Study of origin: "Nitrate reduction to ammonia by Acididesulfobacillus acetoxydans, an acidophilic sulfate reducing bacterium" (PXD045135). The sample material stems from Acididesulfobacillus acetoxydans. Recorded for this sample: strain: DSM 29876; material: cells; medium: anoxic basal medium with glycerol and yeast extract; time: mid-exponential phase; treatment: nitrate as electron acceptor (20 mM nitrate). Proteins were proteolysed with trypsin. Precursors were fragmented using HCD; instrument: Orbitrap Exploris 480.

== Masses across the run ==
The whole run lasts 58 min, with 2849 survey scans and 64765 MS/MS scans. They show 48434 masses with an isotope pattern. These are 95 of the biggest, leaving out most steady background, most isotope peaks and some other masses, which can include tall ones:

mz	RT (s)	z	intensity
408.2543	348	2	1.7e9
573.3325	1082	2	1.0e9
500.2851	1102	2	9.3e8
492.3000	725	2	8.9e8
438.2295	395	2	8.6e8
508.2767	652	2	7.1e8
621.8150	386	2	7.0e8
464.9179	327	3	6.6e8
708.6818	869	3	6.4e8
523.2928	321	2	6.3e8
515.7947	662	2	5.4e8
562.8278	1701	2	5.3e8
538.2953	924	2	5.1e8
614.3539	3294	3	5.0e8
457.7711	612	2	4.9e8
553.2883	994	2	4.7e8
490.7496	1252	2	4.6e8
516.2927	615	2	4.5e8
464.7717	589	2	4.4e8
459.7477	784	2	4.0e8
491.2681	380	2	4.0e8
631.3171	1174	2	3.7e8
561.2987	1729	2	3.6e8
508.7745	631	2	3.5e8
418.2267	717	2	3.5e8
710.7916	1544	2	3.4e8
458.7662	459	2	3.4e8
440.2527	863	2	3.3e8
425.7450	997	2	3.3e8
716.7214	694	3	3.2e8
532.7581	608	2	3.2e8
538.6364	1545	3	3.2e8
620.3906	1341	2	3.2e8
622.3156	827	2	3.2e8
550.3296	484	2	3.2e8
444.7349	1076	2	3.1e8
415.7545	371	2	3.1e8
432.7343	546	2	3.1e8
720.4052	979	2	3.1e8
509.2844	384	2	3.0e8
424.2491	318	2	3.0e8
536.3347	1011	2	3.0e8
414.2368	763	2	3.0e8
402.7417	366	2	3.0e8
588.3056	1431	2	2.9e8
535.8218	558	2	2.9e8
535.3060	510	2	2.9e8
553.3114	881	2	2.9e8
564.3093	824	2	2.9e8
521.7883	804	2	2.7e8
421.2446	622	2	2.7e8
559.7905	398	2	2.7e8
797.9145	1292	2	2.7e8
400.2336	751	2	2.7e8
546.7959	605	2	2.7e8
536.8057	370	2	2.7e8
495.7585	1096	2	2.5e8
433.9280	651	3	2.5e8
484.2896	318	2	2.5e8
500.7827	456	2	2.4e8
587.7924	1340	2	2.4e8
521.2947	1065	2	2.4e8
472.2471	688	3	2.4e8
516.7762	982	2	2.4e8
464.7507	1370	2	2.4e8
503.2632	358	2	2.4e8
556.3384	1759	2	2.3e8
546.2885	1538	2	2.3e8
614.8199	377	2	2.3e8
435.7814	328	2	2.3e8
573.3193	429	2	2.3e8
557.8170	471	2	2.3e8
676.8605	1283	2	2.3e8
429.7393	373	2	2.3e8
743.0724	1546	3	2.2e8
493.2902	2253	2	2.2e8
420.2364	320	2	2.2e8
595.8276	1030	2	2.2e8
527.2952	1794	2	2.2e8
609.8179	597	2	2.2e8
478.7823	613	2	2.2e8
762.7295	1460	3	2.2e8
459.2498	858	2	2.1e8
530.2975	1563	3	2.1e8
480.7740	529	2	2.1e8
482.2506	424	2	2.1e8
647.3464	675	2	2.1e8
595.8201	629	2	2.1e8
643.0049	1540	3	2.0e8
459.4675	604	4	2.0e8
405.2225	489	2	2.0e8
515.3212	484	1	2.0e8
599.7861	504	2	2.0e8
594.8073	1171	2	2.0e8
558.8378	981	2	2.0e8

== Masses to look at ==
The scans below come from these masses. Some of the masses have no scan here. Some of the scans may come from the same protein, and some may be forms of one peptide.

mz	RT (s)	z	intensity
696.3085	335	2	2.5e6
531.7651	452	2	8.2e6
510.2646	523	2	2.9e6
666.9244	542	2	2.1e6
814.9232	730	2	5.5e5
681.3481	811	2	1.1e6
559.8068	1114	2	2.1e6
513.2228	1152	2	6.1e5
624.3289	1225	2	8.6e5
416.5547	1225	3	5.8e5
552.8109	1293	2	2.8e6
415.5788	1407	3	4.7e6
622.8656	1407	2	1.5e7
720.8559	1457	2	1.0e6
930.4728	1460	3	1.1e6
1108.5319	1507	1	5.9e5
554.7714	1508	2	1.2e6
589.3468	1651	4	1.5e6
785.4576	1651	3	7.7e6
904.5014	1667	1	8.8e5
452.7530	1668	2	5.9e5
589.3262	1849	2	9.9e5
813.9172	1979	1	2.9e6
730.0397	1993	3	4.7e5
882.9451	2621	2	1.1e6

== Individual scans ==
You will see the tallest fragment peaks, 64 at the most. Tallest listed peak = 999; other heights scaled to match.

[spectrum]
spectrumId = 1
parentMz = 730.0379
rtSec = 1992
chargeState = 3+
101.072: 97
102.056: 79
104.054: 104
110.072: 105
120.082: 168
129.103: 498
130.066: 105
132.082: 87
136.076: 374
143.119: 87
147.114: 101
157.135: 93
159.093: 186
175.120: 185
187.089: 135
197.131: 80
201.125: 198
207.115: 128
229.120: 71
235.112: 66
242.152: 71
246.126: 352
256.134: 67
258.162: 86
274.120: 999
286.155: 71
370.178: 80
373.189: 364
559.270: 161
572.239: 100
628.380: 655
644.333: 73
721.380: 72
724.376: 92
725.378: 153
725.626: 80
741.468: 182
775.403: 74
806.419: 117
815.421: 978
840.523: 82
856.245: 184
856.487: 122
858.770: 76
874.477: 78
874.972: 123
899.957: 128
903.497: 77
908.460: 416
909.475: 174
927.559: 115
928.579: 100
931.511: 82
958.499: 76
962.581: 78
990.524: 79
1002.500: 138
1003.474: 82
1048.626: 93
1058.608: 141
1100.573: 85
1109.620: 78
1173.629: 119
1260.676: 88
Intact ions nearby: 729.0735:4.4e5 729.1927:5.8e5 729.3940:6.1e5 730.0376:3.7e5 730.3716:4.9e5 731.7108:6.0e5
Matched peaks: 102.056 imm(E); 104.054 imm(M); 159.093 imm(W); 175.120 y1; 201.125 int. EV-CO; 229.120 int. EV; 246.126 a2; 258.162 int. WV-CO; 274.120 b2; 286.155 int. WV; 373.189 b3; 559.270 b4; 628.380 y5; 741.468 y6; 806.419 y15-H2O^2+; 815.421 y15^2+; 899.957 y16-NH3^2+; 908.460 y16^2+; 927.559 y8; 1058.608 y9; 1173.629 y10; 1260.676 y11
Possible sequences: {"SWVWPGNTSDMSVIPEVKR": "firm, 99%"}

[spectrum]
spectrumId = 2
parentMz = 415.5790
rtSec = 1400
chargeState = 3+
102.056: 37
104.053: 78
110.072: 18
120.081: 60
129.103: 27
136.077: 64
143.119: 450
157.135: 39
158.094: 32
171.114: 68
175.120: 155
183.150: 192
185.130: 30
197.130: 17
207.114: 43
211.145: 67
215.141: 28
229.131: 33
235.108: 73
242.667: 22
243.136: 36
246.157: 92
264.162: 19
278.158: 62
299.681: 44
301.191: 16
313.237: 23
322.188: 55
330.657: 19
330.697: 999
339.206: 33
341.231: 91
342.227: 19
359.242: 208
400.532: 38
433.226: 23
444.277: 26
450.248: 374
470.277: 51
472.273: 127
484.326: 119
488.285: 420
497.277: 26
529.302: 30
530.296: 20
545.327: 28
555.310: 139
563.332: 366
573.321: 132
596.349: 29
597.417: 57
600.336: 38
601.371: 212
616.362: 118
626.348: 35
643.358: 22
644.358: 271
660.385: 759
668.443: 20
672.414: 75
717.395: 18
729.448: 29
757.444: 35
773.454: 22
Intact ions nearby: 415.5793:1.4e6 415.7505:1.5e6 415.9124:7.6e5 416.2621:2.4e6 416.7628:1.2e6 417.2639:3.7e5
Matched peaks: 102.056 imm(E); 104.053 imm(M); 158.094 y1-NH3; 175.120 y1; 229.131 y2-NH3; 246.157 y2; 278.158 b5-H2O^2+; 301.191 y5^2+; 313.237 a3; 341.231 b3; 359.242 y3; 444.277 a4; 470.277 y4-H2O; 472.273 b4; 488.285 y4; 545.327 a5; 555.310 b5-H2O; 573.321 b5; 601.371 y5; 616.362 a6; 626.348 b6-H2O; 644.358 b6; 672.414 y6; 729.448 a7; 757.444 b7; 773.454 y7
Possible sequences: {"RALMTALEIAR": "firm, 99%"}

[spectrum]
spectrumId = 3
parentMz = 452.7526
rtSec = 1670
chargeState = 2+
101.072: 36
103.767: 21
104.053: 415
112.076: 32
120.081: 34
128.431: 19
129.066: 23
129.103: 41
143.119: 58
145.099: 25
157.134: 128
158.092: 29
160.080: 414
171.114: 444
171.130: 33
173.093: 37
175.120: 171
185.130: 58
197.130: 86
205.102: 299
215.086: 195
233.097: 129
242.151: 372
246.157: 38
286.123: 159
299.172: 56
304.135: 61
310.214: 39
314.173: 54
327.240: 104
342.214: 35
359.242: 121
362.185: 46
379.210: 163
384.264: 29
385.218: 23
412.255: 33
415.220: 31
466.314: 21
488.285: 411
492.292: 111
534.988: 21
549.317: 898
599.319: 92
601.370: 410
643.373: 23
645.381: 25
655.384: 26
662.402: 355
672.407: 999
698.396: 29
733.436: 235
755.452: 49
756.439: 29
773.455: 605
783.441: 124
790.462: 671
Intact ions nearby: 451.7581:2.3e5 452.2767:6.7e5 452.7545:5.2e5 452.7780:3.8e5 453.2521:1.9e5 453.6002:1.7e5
Relative to scan 2, this peptide measures about 340.22 Da lighter. Shared peaks include scan 2's y1, y2, y3, y4, y5, y6 and y7. Moved by the same mass: scan 2's b5 to 233.097 (b2 here), b6 to 304.135 (b3 here).
Matched peaks: 104.053 imm(M); 145.099 int. TA-CO; 157.134 int. AL-CO; 158.092 y1-NH3; 173.093 int. TA; 175.120 y1; 185.130 int. AL; 205.102 a2; 215.086 b2-H2O; 233.097 b2; 246.157 y2; 286.123 b3-H2O; 304.135 b3; 314.173 int. ALE; 342.214 y3-NH3; 359.242 y3; 415.220 int. TALE; 488.285 y4; 601.370 y5; 655.384 y6-NH3; 672.407 y6; 773.455 y7
Possible sequences: {"MTALEIAR": "firm, 99%"}

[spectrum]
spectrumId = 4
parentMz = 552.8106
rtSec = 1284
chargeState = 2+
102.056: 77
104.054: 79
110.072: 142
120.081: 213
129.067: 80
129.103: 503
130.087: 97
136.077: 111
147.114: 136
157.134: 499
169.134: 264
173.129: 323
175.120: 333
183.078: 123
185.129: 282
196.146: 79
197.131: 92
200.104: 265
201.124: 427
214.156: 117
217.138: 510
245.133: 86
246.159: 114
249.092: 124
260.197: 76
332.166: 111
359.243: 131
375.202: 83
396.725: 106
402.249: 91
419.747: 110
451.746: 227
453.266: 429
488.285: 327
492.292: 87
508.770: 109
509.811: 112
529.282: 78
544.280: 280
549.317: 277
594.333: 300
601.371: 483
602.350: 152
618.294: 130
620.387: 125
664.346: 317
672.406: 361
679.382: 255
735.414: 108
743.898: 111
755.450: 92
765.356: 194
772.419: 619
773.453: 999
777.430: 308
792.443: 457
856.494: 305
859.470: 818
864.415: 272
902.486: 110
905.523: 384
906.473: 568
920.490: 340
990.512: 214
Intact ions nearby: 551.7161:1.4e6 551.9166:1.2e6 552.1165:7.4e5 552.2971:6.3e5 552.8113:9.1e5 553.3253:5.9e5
Relative to scan 2, this peptide measures about 140.11 Da lighter. The peaks in common include that scan's y1, y2, y3, y4, y5, y6 and y7. Shifted by that mass: that scan's b4 to 332.166 (b3 here).
Matched peaks: 102.056 imm(E); 104.054 imm(M); 157.134 a2; 175.120 y1; 185.129 b2; 246.159 y2; 332.166 b3; 359.243 y3; 451.746 y8-H2O^2+; 488.285 y4; 601.371 y5; 672.406 y6; 755.450 y7-H2O; 773.453 y7; 856.494 y8-CH4SO; 859.470 b8; 902.486 y8-H2O; 920.490 y8
Possible sequences: {"ALM[Oxidation]TALEIAR": "firm, 99%"}

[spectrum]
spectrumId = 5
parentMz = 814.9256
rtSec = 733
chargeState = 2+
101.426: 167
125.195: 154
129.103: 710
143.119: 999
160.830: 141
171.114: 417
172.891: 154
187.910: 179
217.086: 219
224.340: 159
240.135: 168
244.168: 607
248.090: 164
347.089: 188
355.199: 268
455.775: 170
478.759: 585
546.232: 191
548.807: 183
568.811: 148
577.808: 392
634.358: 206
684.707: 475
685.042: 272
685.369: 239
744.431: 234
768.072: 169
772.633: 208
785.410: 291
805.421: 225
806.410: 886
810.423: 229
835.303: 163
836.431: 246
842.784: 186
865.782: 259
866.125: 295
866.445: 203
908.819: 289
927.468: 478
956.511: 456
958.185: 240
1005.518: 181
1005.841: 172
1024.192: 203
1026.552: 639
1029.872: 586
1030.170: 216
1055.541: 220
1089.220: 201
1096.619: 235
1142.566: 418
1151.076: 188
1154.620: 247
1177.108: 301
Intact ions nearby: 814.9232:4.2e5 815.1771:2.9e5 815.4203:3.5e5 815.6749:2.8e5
Matched peaks: 248.090 y2; 568.811 b11-H2O^2+; 577.808 b11^2+; 634.358 b12^2+; 806.410 p-NH3^2+; 927.468 b9; 1055.541 b10; 1154.620 b11
Possible sequences: {"AGIRSPESEKVLNND": "good, 90%"}

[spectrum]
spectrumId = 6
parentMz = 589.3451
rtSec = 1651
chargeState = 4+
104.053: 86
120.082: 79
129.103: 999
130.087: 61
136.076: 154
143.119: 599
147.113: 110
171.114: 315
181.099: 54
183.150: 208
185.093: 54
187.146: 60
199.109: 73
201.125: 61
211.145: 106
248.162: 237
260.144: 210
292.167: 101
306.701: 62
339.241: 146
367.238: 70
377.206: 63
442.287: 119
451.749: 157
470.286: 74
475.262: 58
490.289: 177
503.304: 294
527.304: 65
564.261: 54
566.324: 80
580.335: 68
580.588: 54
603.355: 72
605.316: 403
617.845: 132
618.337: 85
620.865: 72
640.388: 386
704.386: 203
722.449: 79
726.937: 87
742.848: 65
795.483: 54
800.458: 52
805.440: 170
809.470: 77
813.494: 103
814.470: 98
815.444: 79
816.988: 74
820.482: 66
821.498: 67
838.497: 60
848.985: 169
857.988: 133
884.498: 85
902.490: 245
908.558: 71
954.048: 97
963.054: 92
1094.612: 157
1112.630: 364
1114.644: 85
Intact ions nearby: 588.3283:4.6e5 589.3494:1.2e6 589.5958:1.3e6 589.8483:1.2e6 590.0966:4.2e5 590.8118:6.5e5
Matched peaks: 104.053 imm(M); 129.103 y1-H2O; 130.087 y1-NH3; 136.076 imm(Y); 143.119 a2; 147.113 y1; 171.114 b2; 181.099 int. PT-H2O; 183.150 int. PI-CO; 199.109 int. PT; 201.125 int. TV; 211.145 int. PI; 248.162 y2; 260.144 int. MK; 292.167 int. YK; 339.241 int. KPI; 377.206 y3; 451.749 y8^2+; 490.289 y4; 527.304 b5; 603.355 int. PTLYK; 605.316 y5; 620.865 y11^2+; 640.388 b6; 704.386 y6; 726.937 b13^2+; 800.458 y14-H2O^2+; 805.440 y7; 809.470 y14^2+; 816.988 b15-H2O^2+; 820.482 b8-H2O; 838.497 b8; 848.985 y15-H2O^2+; 857.988 y15^2+; 902.490 y8; 954.048 y17-H2O^2+; 963.054 y17^2+; 1094.612 y10-H2O; 1112.630 y10; 1114.644 b10
Possible sequences: {"AVMKPIPTLYKPLPTVDLETK": "firm, 99%"}

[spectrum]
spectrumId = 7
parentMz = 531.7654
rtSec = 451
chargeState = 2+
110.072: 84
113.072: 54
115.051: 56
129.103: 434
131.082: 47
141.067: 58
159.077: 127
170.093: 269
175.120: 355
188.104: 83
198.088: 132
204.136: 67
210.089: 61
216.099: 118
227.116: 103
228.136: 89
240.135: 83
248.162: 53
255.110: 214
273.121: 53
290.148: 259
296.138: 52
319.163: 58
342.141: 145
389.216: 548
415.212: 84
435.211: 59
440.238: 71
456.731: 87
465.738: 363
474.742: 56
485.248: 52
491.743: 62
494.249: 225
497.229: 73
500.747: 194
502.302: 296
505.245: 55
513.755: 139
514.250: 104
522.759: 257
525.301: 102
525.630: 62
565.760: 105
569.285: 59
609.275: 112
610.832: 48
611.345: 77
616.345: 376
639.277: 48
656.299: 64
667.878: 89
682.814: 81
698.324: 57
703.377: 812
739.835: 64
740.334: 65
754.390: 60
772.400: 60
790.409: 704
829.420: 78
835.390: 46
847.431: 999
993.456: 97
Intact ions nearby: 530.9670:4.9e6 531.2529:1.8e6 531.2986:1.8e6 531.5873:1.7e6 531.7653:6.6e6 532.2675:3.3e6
Matched peaks: 115.051 b2; 131.082 int. GT-CO; 141.067 int. GT-H2O; 159.077 int. GT; 175.120 y1; 188.104 a3; 198.088 b3-H2O; 216.099 b3; 255.110 b4-H2O; 273.121 b4; 290.148 y2; 342.141 b5-H2O; 389.216 y3; 415.212 y8-H2O^2+; 465.738 y9-H2O^2+; 474.742 y9^2+; 494.249 y10-H2O^2+; 502.302 y4; 522.759 p-H2O^2+; 616.345 y5; 656.299 b8-H2O; 703.377 y6; 772.400 y7-H2O; 790.409 y7; 829.420 y8-H2O; 847.431 y8
Possible sequences: {"GGTGSSNIVDR": "firm, 99%"}
Another precursor seems to contribute: LNFSHGTHEEHGAR (3+), giving 228.136 b2; 440.238 y4; 569.285 y5; 698.324 y6; 835.390 y7; 993.456 y9

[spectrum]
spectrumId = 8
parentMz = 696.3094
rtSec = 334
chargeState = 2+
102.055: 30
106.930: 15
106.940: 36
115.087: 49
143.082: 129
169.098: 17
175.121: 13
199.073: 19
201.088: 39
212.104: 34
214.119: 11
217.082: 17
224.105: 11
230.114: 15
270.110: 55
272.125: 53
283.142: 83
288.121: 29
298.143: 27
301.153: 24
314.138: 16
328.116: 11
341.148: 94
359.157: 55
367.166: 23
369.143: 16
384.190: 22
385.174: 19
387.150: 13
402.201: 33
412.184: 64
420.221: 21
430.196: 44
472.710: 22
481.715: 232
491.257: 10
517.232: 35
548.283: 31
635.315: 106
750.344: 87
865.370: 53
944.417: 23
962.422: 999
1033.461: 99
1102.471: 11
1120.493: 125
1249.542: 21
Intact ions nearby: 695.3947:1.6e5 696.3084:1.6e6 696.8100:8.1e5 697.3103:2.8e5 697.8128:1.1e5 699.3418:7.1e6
Matched peaks: 102.055 imm(E); 115.087 a2; 143.082 b2; 169.098 int. AP; 175.121 y1; 199.073 int. ES-H2O; 201.088 int. AE; 212.104 int. ASA-H2O; 217.082 int. ES; 230.114 int. ASA; 270.110 int. AES-H2O; 272.125 b3; 288.121 int. AES; 328.116 int. PDD; 341.148 b4-H2O; 359.157 b4; 367.166 y8-NH3^2+; 385.174 int. ESAP; 402.201 a5; 412.184 b5-H2O; 420.221 y4; 430.196 b5; 472.710 y10-H2O^2+; 481.715 y10^2+; 491.257 y5; 517.232 y11^2+; 548.283 y6; 635.315 y7; 750.344 y8; 865.370 y9; 944.417 y10-H2O; 962.422 y10; 1033.461 y11; 1102.471 y12-H2O; 1120.493 y12; 1249.542 y13
Possible sequences: {"AAESAPDDSGASASR": "firm, 99%"}

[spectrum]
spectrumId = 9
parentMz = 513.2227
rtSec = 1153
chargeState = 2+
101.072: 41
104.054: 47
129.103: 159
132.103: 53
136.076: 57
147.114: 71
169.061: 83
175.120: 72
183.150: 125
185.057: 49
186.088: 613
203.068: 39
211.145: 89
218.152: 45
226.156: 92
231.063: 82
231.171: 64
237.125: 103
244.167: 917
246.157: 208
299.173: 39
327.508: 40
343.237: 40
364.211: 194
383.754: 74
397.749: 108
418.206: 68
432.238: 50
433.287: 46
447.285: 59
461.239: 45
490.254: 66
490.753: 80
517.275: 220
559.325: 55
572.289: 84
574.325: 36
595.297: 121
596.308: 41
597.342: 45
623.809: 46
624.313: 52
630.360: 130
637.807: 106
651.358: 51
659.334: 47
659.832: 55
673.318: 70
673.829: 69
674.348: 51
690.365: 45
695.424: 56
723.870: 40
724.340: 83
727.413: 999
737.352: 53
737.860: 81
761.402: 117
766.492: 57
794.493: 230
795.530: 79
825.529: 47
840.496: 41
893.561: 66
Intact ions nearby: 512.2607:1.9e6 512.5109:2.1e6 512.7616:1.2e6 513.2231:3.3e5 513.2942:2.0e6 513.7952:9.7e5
Matched peaks: 136.076 imm(Y); 175.120 y1; 203.068 a2; 231.063 b2; 246.157 y2; 432.238 y3; 595.297 y4; 724.340 y5
Possible sequences: {"DDAEYWAR": "good, 90%"}
Another precursor seems to contribute: ANIPIVGDAR (2+), giving 186.088 b2; 299.173 b3; 418.206 y4; 517.275 y5; 630.360 y6; 727.413 y7; 840.496 y8

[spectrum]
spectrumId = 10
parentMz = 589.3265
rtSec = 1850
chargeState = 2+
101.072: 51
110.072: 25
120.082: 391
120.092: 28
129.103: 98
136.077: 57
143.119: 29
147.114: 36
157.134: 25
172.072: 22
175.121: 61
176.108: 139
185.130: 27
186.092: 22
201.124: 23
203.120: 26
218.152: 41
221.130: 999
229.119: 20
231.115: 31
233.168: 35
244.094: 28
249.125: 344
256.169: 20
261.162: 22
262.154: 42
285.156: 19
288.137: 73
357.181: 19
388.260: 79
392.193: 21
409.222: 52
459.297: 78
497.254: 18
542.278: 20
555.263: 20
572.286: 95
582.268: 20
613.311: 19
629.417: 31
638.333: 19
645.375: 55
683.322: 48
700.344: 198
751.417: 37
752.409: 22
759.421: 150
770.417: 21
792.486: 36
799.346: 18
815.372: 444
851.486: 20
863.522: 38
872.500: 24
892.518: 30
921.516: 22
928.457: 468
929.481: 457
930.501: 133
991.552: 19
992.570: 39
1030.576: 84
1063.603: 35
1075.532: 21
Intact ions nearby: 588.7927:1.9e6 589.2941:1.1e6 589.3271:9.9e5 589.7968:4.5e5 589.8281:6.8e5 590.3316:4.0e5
Matched peaks: 120.082 imm(F); 129.103 y1-H2O; 147.114 y1; 157.134 int. IA-CO; 185.130 int. IA; 201.124 y2-NH3; 218.152 y2; 221.130 a2; 231.115 b2-H2O; 249.125 b2; 285.156 int. GLN; 288.137 b3-H2O; 388.260 y4; 459.297 y5; 645.375 y6; 759.421 y7; 872.500 y8; 1030.576 y10
Possible sequences: {"FTGLNWAGIAK": "firm, 99%"}
Another precursor seems to contribute: AALAVLSTFGAR (2+), giving 175.121 y1; 256.169 b3; 638.333 y6; 751.417 y7; 921.516 y9

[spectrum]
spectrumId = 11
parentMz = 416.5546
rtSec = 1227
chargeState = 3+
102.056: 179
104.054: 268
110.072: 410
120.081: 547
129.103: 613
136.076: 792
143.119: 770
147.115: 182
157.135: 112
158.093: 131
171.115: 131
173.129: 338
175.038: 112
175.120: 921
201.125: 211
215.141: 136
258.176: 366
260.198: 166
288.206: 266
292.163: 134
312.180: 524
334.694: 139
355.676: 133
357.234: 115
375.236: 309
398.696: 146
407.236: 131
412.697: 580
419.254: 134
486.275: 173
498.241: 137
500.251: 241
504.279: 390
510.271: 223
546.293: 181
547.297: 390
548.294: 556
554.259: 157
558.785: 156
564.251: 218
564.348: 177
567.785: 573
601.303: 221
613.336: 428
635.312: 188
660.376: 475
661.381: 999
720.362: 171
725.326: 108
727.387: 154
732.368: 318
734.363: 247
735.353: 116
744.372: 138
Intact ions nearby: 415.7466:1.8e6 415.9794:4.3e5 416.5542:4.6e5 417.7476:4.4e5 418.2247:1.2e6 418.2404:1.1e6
Matched peaks: 102.056 imm(E); 104.054 imm(M); 158.093 y1-NH3; 175.120 y1; 201.125 a2; 288.206 y2; 375.236 y3; 486.275 y4-H2O; 500.251 int. DRLD; 504.279 y4; 510.271 y8^2+; 558.785 y9-H2O^2+; 567.785 y9^2+; 613.336 b5; 635.312 y5; 744.372 b6
Possible sequences: {"LDRLDMESLR": "firm, 99%"}

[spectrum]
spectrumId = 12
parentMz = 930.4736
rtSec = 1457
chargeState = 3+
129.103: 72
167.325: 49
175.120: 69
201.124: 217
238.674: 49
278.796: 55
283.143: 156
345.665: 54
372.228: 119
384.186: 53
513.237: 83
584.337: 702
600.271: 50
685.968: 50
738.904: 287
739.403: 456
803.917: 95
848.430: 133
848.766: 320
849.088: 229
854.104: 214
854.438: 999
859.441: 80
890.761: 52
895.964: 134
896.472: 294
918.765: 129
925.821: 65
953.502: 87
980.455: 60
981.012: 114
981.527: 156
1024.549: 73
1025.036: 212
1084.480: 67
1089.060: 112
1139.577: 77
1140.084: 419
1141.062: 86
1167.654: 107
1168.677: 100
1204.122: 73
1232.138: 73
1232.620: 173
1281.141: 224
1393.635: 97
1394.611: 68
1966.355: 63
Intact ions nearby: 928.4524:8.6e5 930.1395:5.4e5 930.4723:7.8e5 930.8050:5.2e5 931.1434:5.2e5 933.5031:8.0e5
Matched peaks: 175.120 y1; 201.124 a2; 283.143 int. PGQ; 513.237 int. PGQTE; 584.337 y10^2+; 738.904 y13^2+; 739.403 y13^2+ iso1; 854.104 y24^3+; 854.438 y24^3+ iso1; 895.964 y16^2+; 896.472 y16^2+ iso1; 981.012 y18^2+; 1024.549 y19^2+; 1089.060 y20^2+; 1139.577 y21^2+; 1140.084 y21^2+ iso1; 1167.654 y10; 1232.138 y23^2+
Possible sequences: {"DLPGQTESGLGQEPPDPAQEAQIVRR via the M+1 peak": "tentative, 45%", "DLPGQ[Deamidated]TESGLGQEPPDPAQEAQIVRR": "tentative, 45%"}
Deamidation and a 13C precursor both add about 1 Da.

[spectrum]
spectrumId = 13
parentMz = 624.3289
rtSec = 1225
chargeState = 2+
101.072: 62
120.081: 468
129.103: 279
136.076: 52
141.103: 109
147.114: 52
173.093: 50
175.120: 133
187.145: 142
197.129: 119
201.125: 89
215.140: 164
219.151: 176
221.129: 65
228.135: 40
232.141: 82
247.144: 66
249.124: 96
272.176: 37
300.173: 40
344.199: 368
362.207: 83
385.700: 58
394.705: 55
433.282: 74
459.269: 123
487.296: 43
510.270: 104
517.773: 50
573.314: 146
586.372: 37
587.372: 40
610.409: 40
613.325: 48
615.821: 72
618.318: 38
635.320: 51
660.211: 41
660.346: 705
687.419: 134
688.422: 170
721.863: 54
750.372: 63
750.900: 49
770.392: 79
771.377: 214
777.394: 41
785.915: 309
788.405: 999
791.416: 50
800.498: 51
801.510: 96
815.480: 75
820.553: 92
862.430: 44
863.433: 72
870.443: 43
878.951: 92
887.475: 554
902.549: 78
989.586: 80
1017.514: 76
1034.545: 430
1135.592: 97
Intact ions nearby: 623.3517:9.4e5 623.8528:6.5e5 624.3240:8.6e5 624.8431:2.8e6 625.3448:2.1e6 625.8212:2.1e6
Same neutral mass as scan 11, at another charge and at about the same time. Shared peaks include scan 11's y1, y5 and y8^2+.
Matched peaks: 175.120 y1; 201.125 a2; 510.270 y8^2+; 635.320 y5; 863.433 y7
Possible sequences: {"LDRLDMESLR": "good, 90%"}
Another precursor seems to contribute: LTFVQSNGGIGR (2+), giving 215.140 b2; 232.141 y2; 362.207 b3; 459.269 y5; 573.314 y6; 660.346 y7; 788.405 y8; 887.475 y9; 1034.545 y10; 1135.592 y11

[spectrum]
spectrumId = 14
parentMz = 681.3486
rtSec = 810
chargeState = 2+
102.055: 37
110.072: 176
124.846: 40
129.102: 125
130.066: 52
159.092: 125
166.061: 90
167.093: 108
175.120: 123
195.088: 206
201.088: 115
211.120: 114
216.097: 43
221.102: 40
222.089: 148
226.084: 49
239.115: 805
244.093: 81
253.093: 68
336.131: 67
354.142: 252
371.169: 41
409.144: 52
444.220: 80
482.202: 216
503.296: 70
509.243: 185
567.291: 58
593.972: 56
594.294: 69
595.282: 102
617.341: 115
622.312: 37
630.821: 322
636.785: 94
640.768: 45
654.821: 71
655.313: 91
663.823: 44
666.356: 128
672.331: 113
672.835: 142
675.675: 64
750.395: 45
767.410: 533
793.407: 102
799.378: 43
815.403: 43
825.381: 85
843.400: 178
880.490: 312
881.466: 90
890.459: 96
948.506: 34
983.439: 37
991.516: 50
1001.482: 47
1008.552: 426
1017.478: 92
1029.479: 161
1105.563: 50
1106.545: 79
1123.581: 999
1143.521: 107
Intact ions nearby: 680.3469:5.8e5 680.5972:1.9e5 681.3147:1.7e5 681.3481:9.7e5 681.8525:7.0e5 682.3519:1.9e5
Matched peaks: 110.072 imm(H); 175.120 y1; 211.120 a2; 216.097 int. TN; 221.102 b2-H2O; 239.115 b2; 244.093 int. DQ; 253.093 int. HD; 336.131 b3-H2O; 354.142 b3; 482.202 b4; 503.296 y4; 567.291 a5; 594.294 b10^2+; 595.282 b5; 622.312 y10-NH3^2+; 630.821 y10^2+; 666.356 y5; 672.835 p-NH3^2+; 767.410 y6; 880.490 y7; 991.516 y8-NH3; 1008.552 y8; 1105.563 y9-H2O; 1106.545 y9-NH3; 1123.581 y9
Possible sequences: {"THDQITYTNLR": "firm, 99%"}

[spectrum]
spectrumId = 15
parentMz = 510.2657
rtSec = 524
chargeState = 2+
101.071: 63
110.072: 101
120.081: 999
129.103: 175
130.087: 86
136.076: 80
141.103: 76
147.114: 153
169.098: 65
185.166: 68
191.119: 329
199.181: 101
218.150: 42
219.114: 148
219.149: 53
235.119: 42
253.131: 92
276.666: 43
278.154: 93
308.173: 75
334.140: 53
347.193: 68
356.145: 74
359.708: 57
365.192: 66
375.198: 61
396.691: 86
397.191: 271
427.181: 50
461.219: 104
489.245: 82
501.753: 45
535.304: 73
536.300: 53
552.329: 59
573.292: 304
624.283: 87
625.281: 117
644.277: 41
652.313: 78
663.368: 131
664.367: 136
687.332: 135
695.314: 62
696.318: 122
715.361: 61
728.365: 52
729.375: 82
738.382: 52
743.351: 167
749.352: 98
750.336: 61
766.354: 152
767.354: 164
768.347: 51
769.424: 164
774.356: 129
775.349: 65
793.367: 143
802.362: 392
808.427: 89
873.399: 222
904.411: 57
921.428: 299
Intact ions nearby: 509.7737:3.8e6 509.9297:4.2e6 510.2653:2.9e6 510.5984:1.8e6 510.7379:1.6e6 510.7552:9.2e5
Matched peaks: -
Possible sequences: not identified
Part of the spectrum fits: FADNPEEAK (2+), giving 147.114 y1; 218.150 y2; 219.114 b2; 334.140 b3; 347.193 y3; 573.292 y5; 687.332 y6; 802.362 y7; 873.399 y8

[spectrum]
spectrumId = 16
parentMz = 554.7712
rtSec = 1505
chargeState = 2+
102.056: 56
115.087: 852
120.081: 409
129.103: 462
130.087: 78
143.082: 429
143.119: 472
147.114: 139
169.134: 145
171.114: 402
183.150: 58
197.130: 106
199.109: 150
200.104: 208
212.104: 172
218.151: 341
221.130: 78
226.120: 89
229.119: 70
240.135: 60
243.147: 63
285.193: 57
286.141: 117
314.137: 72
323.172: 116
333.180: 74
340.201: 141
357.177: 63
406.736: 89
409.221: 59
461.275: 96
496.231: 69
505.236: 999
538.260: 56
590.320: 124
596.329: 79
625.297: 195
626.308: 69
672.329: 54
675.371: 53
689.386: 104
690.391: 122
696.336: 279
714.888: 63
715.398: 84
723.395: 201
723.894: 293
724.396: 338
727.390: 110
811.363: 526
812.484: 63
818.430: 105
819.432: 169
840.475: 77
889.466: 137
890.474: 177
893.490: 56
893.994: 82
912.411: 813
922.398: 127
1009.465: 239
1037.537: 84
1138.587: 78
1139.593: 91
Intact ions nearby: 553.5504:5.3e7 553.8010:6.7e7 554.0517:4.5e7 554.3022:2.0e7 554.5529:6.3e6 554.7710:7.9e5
Matched peaks: 102.056 imm(E); 120.081 imm(F); 169.134 a2; 197.130 b2; 314.137 int. PTD; 409.221 y3; 496.231 y9-H2O^2+; 505.236 y9^2+; 538.260 y4; 625.297 y5; 696.336 y6; 811.363 y7; 912.411 y8; 1009.465 y9
Possible sequences: {"VPTDASEFSR": "firm, 99%"}

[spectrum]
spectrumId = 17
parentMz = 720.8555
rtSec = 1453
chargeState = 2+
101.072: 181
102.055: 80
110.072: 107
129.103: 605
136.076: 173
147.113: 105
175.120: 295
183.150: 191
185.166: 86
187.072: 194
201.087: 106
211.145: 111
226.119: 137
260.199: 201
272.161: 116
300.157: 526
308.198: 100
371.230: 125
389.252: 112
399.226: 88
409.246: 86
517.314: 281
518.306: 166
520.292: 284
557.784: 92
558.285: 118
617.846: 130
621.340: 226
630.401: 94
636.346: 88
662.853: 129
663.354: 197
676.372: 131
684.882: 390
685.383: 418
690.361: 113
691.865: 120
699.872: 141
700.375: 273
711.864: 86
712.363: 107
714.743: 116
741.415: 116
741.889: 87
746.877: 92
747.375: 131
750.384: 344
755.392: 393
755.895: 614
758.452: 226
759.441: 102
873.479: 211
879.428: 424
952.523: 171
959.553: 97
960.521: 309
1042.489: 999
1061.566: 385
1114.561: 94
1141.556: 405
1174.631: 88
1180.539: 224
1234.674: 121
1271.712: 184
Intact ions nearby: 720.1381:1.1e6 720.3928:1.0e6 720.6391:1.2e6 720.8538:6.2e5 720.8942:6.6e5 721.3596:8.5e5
Matched peaks: 102.055 imm(E); 136.076 imm(Y); 175.120 y1; 187.072 b2; 272.161 a3; 300.157 b3; 399.226 b4; 520.292 y4; 621.340 y5; 750.384 y6; 879.428 y7; 1042.489 y8; 1141.556 y9
Possible sequences: {"GEIVYEETPTFR": "firm, 99%"}
Another precursor seems to contribute: KLEGSDKPQMPIGQPPLTSDQIQTIR (4+), giving 371.230 b3; 389.252 y3; 517.314 y4; 630.401 y5; 758.452 y6; 873.479 y7; 960.521 y8; 1061.566 y9; 1114.561 b10; 1271.712 y11

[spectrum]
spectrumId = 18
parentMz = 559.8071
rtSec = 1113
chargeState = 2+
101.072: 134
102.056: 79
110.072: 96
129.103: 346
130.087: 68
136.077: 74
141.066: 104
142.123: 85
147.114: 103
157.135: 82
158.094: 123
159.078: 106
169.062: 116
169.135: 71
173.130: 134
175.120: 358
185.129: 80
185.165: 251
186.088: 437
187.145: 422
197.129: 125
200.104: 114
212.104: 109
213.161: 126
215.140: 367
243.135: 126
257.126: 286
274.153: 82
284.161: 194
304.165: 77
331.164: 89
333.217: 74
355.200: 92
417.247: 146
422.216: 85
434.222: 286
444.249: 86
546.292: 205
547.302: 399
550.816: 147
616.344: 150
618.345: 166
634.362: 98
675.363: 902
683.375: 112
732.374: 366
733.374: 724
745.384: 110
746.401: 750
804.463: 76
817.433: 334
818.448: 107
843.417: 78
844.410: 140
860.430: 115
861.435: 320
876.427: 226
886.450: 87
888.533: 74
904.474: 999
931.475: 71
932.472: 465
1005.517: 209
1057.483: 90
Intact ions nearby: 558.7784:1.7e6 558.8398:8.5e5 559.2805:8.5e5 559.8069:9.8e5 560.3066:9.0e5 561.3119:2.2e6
Matched peaks: 141.066 int. SA-H2O; 157.135 int. AL-CO; 158.094 y1-NH3; 159.078 int. SA; 175.120 y1; 185.129 int. AL; 187.145 a2; 197.129 b2-H2O; 200.104 int. AAG; 215.140 b2; 284.161 b3-H2O; 331.164 int. TSAA; 355.200 b4-H2O; 434.222 y4; 444.249 b5; 547.302 y5; 618.345 y6; 675.363 y7; 746.401 y8; 817.433 y9; 886.450 y10-H2O; 904.474 y10; 1005.517 y11
Possible sequences: {"LTSAAGALGMAR": "firm, 99%"}
Another precursor seems to contribute: ANAQWELER (2+), giving 186.088 b2; 257.126 b3; 304.165 y2; 417.247 y3; 546.292 y4; 732.374 y5; 860.430 y6

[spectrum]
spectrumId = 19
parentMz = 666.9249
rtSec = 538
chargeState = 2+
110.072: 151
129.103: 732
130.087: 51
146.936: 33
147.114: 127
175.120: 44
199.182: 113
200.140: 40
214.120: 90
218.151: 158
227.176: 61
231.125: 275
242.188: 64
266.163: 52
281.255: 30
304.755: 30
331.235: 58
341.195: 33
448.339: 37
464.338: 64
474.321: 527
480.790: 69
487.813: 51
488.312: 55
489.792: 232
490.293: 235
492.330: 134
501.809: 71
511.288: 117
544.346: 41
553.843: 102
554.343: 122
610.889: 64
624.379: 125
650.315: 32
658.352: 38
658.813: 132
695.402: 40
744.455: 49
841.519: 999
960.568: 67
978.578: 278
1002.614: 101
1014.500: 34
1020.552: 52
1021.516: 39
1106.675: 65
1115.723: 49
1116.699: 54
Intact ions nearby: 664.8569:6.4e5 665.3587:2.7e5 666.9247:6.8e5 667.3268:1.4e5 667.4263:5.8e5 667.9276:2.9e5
Matched peaks: 110.072 imm(H); 129.103 y1-H2O; 130.087 y1-NH3; 147.114 y1; 199.182 a2; 200.140 y2-H2O; 218.151 y2; 227.176 b2; 242.188 int. LK; 266.163 int. KH; 331.235 y3; 464.338 a4; 474.321 b4-H2O; 480.790 y9-H2O^2+; 489.792 y9^2+; 490.293 y9^2+ iso1; 492.330 b4; 501.809 b9^2+; 511.288 int. PVSQV; 553.843 y10^2+; 554.343 y10^2+ iso1; 744.455 y7; 841.519 y8; 960.568 y9-H2O; 978.578 y9; 1002.614 b9; 1106.675 y10
Possible sequences: {"ILKHPVSQVIAK": "firm, 99%"}

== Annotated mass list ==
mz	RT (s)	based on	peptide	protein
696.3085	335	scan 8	AAESAPDDSGASASR	Uncharacterized protein (A0A8S0VXN0)
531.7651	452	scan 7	GGTGSSNIVDR	G5 domain protein (A0A8S0WI00)
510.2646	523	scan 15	unlabelled	-
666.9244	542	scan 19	ILKHPVSQVIAK	G5 domain protein (A0A8S0WI00)
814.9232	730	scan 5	AGIRSPESEKVLNND	Cation diffusion facilitator transporter (A0A8S0VX89)
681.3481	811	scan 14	THDQITYTNLR	G5 domain protein (A0A8S0WI00)
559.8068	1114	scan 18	LTSAAGALGMAR	Acyl-CoA dehydrogenase (A0A8S0W842)
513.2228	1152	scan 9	DDAEYWAR	aroC
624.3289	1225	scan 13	LDRLDMESLR	Transposase, IS4-like (A0A8S0W7H6)
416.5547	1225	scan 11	LDRLDMESLR	Transposase, IS4-like (A0A8S0W7H6)
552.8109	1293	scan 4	ALM[Oxidation]TALEIAR	Universal stress protein (A0A8S0W1W5)
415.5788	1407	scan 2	RALMTALEIAR	Universal stress protein (A0A8S0W1W5)
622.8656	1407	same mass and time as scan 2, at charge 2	RALMTALEIAR	Universal stress protein (A0A8S0W1W5)
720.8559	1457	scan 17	GEIVYEETPTFR	Oxidoreductase domain protein (A0A8S0WW90)
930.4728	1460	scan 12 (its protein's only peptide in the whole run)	DLPGQTESGLGQEPPDPAQEAQIVRR via the M+1 peak (uncertain)	Uncharacterized protein (A0A8S0Y099) (rests on one peptide)
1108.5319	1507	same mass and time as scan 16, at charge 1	VPTDASEFSR	Universal stress protein (A0A8S0W1W5)
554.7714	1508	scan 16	VPTDASEFSR	Universal stress protein (A0A8S0W1W5)
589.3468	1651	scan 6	AVMKPIPTLYKPLPTVDLETK	aroC
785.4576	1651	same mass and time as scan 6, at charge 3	AVMKPIPTLYKPLPTVDLETK	aroC
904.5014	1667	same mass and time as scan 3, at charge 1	MTALEIAR	Universal stress protein (A0A8S0W1W5)
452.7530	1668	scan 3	MTALEIAR	Universal stress protein (A0A8S0W1W5)
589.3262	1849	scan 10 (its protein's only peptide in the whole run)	FTGLNWAGIAK	Metalloendopeptidase-like membrane protein (A0A8S0Y3C5) (rests on one peptide)
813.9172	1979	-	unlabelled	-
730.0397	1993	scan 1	SWVWPGNTSDMSVIPEVKR	Transposase, IS4-like (A0A8S0W7H6)
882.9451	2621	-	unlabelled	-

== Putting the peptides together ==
- Scans 1, 11 and 13: 2 peptides of Transposase, IS4-like (DEACI_1422, A0A8S0W7H6). These scans cover residues 44-53 and 242-260 of its 551 residues.
- Scans 2, 3, 4 and 16: 4 peptides of Universal stress protein (DEACI_0687, A0A8S0W1W5). These scans cover residues 10-30 of its 145 residues.
- Scans 6 and 9: 2 peptides of Chorismate synthase (aroC, A0A8S0XXA5). These scans cover residues 170-177 and 302-322 of its 382 residues.
- Scans 7, 14 and 19: 3 peptides of G5 domain protein (DEACI_3473, A0A8S0WI00). These scans cover residues 193-203, 424-435 and 451-461 of its 574 residues.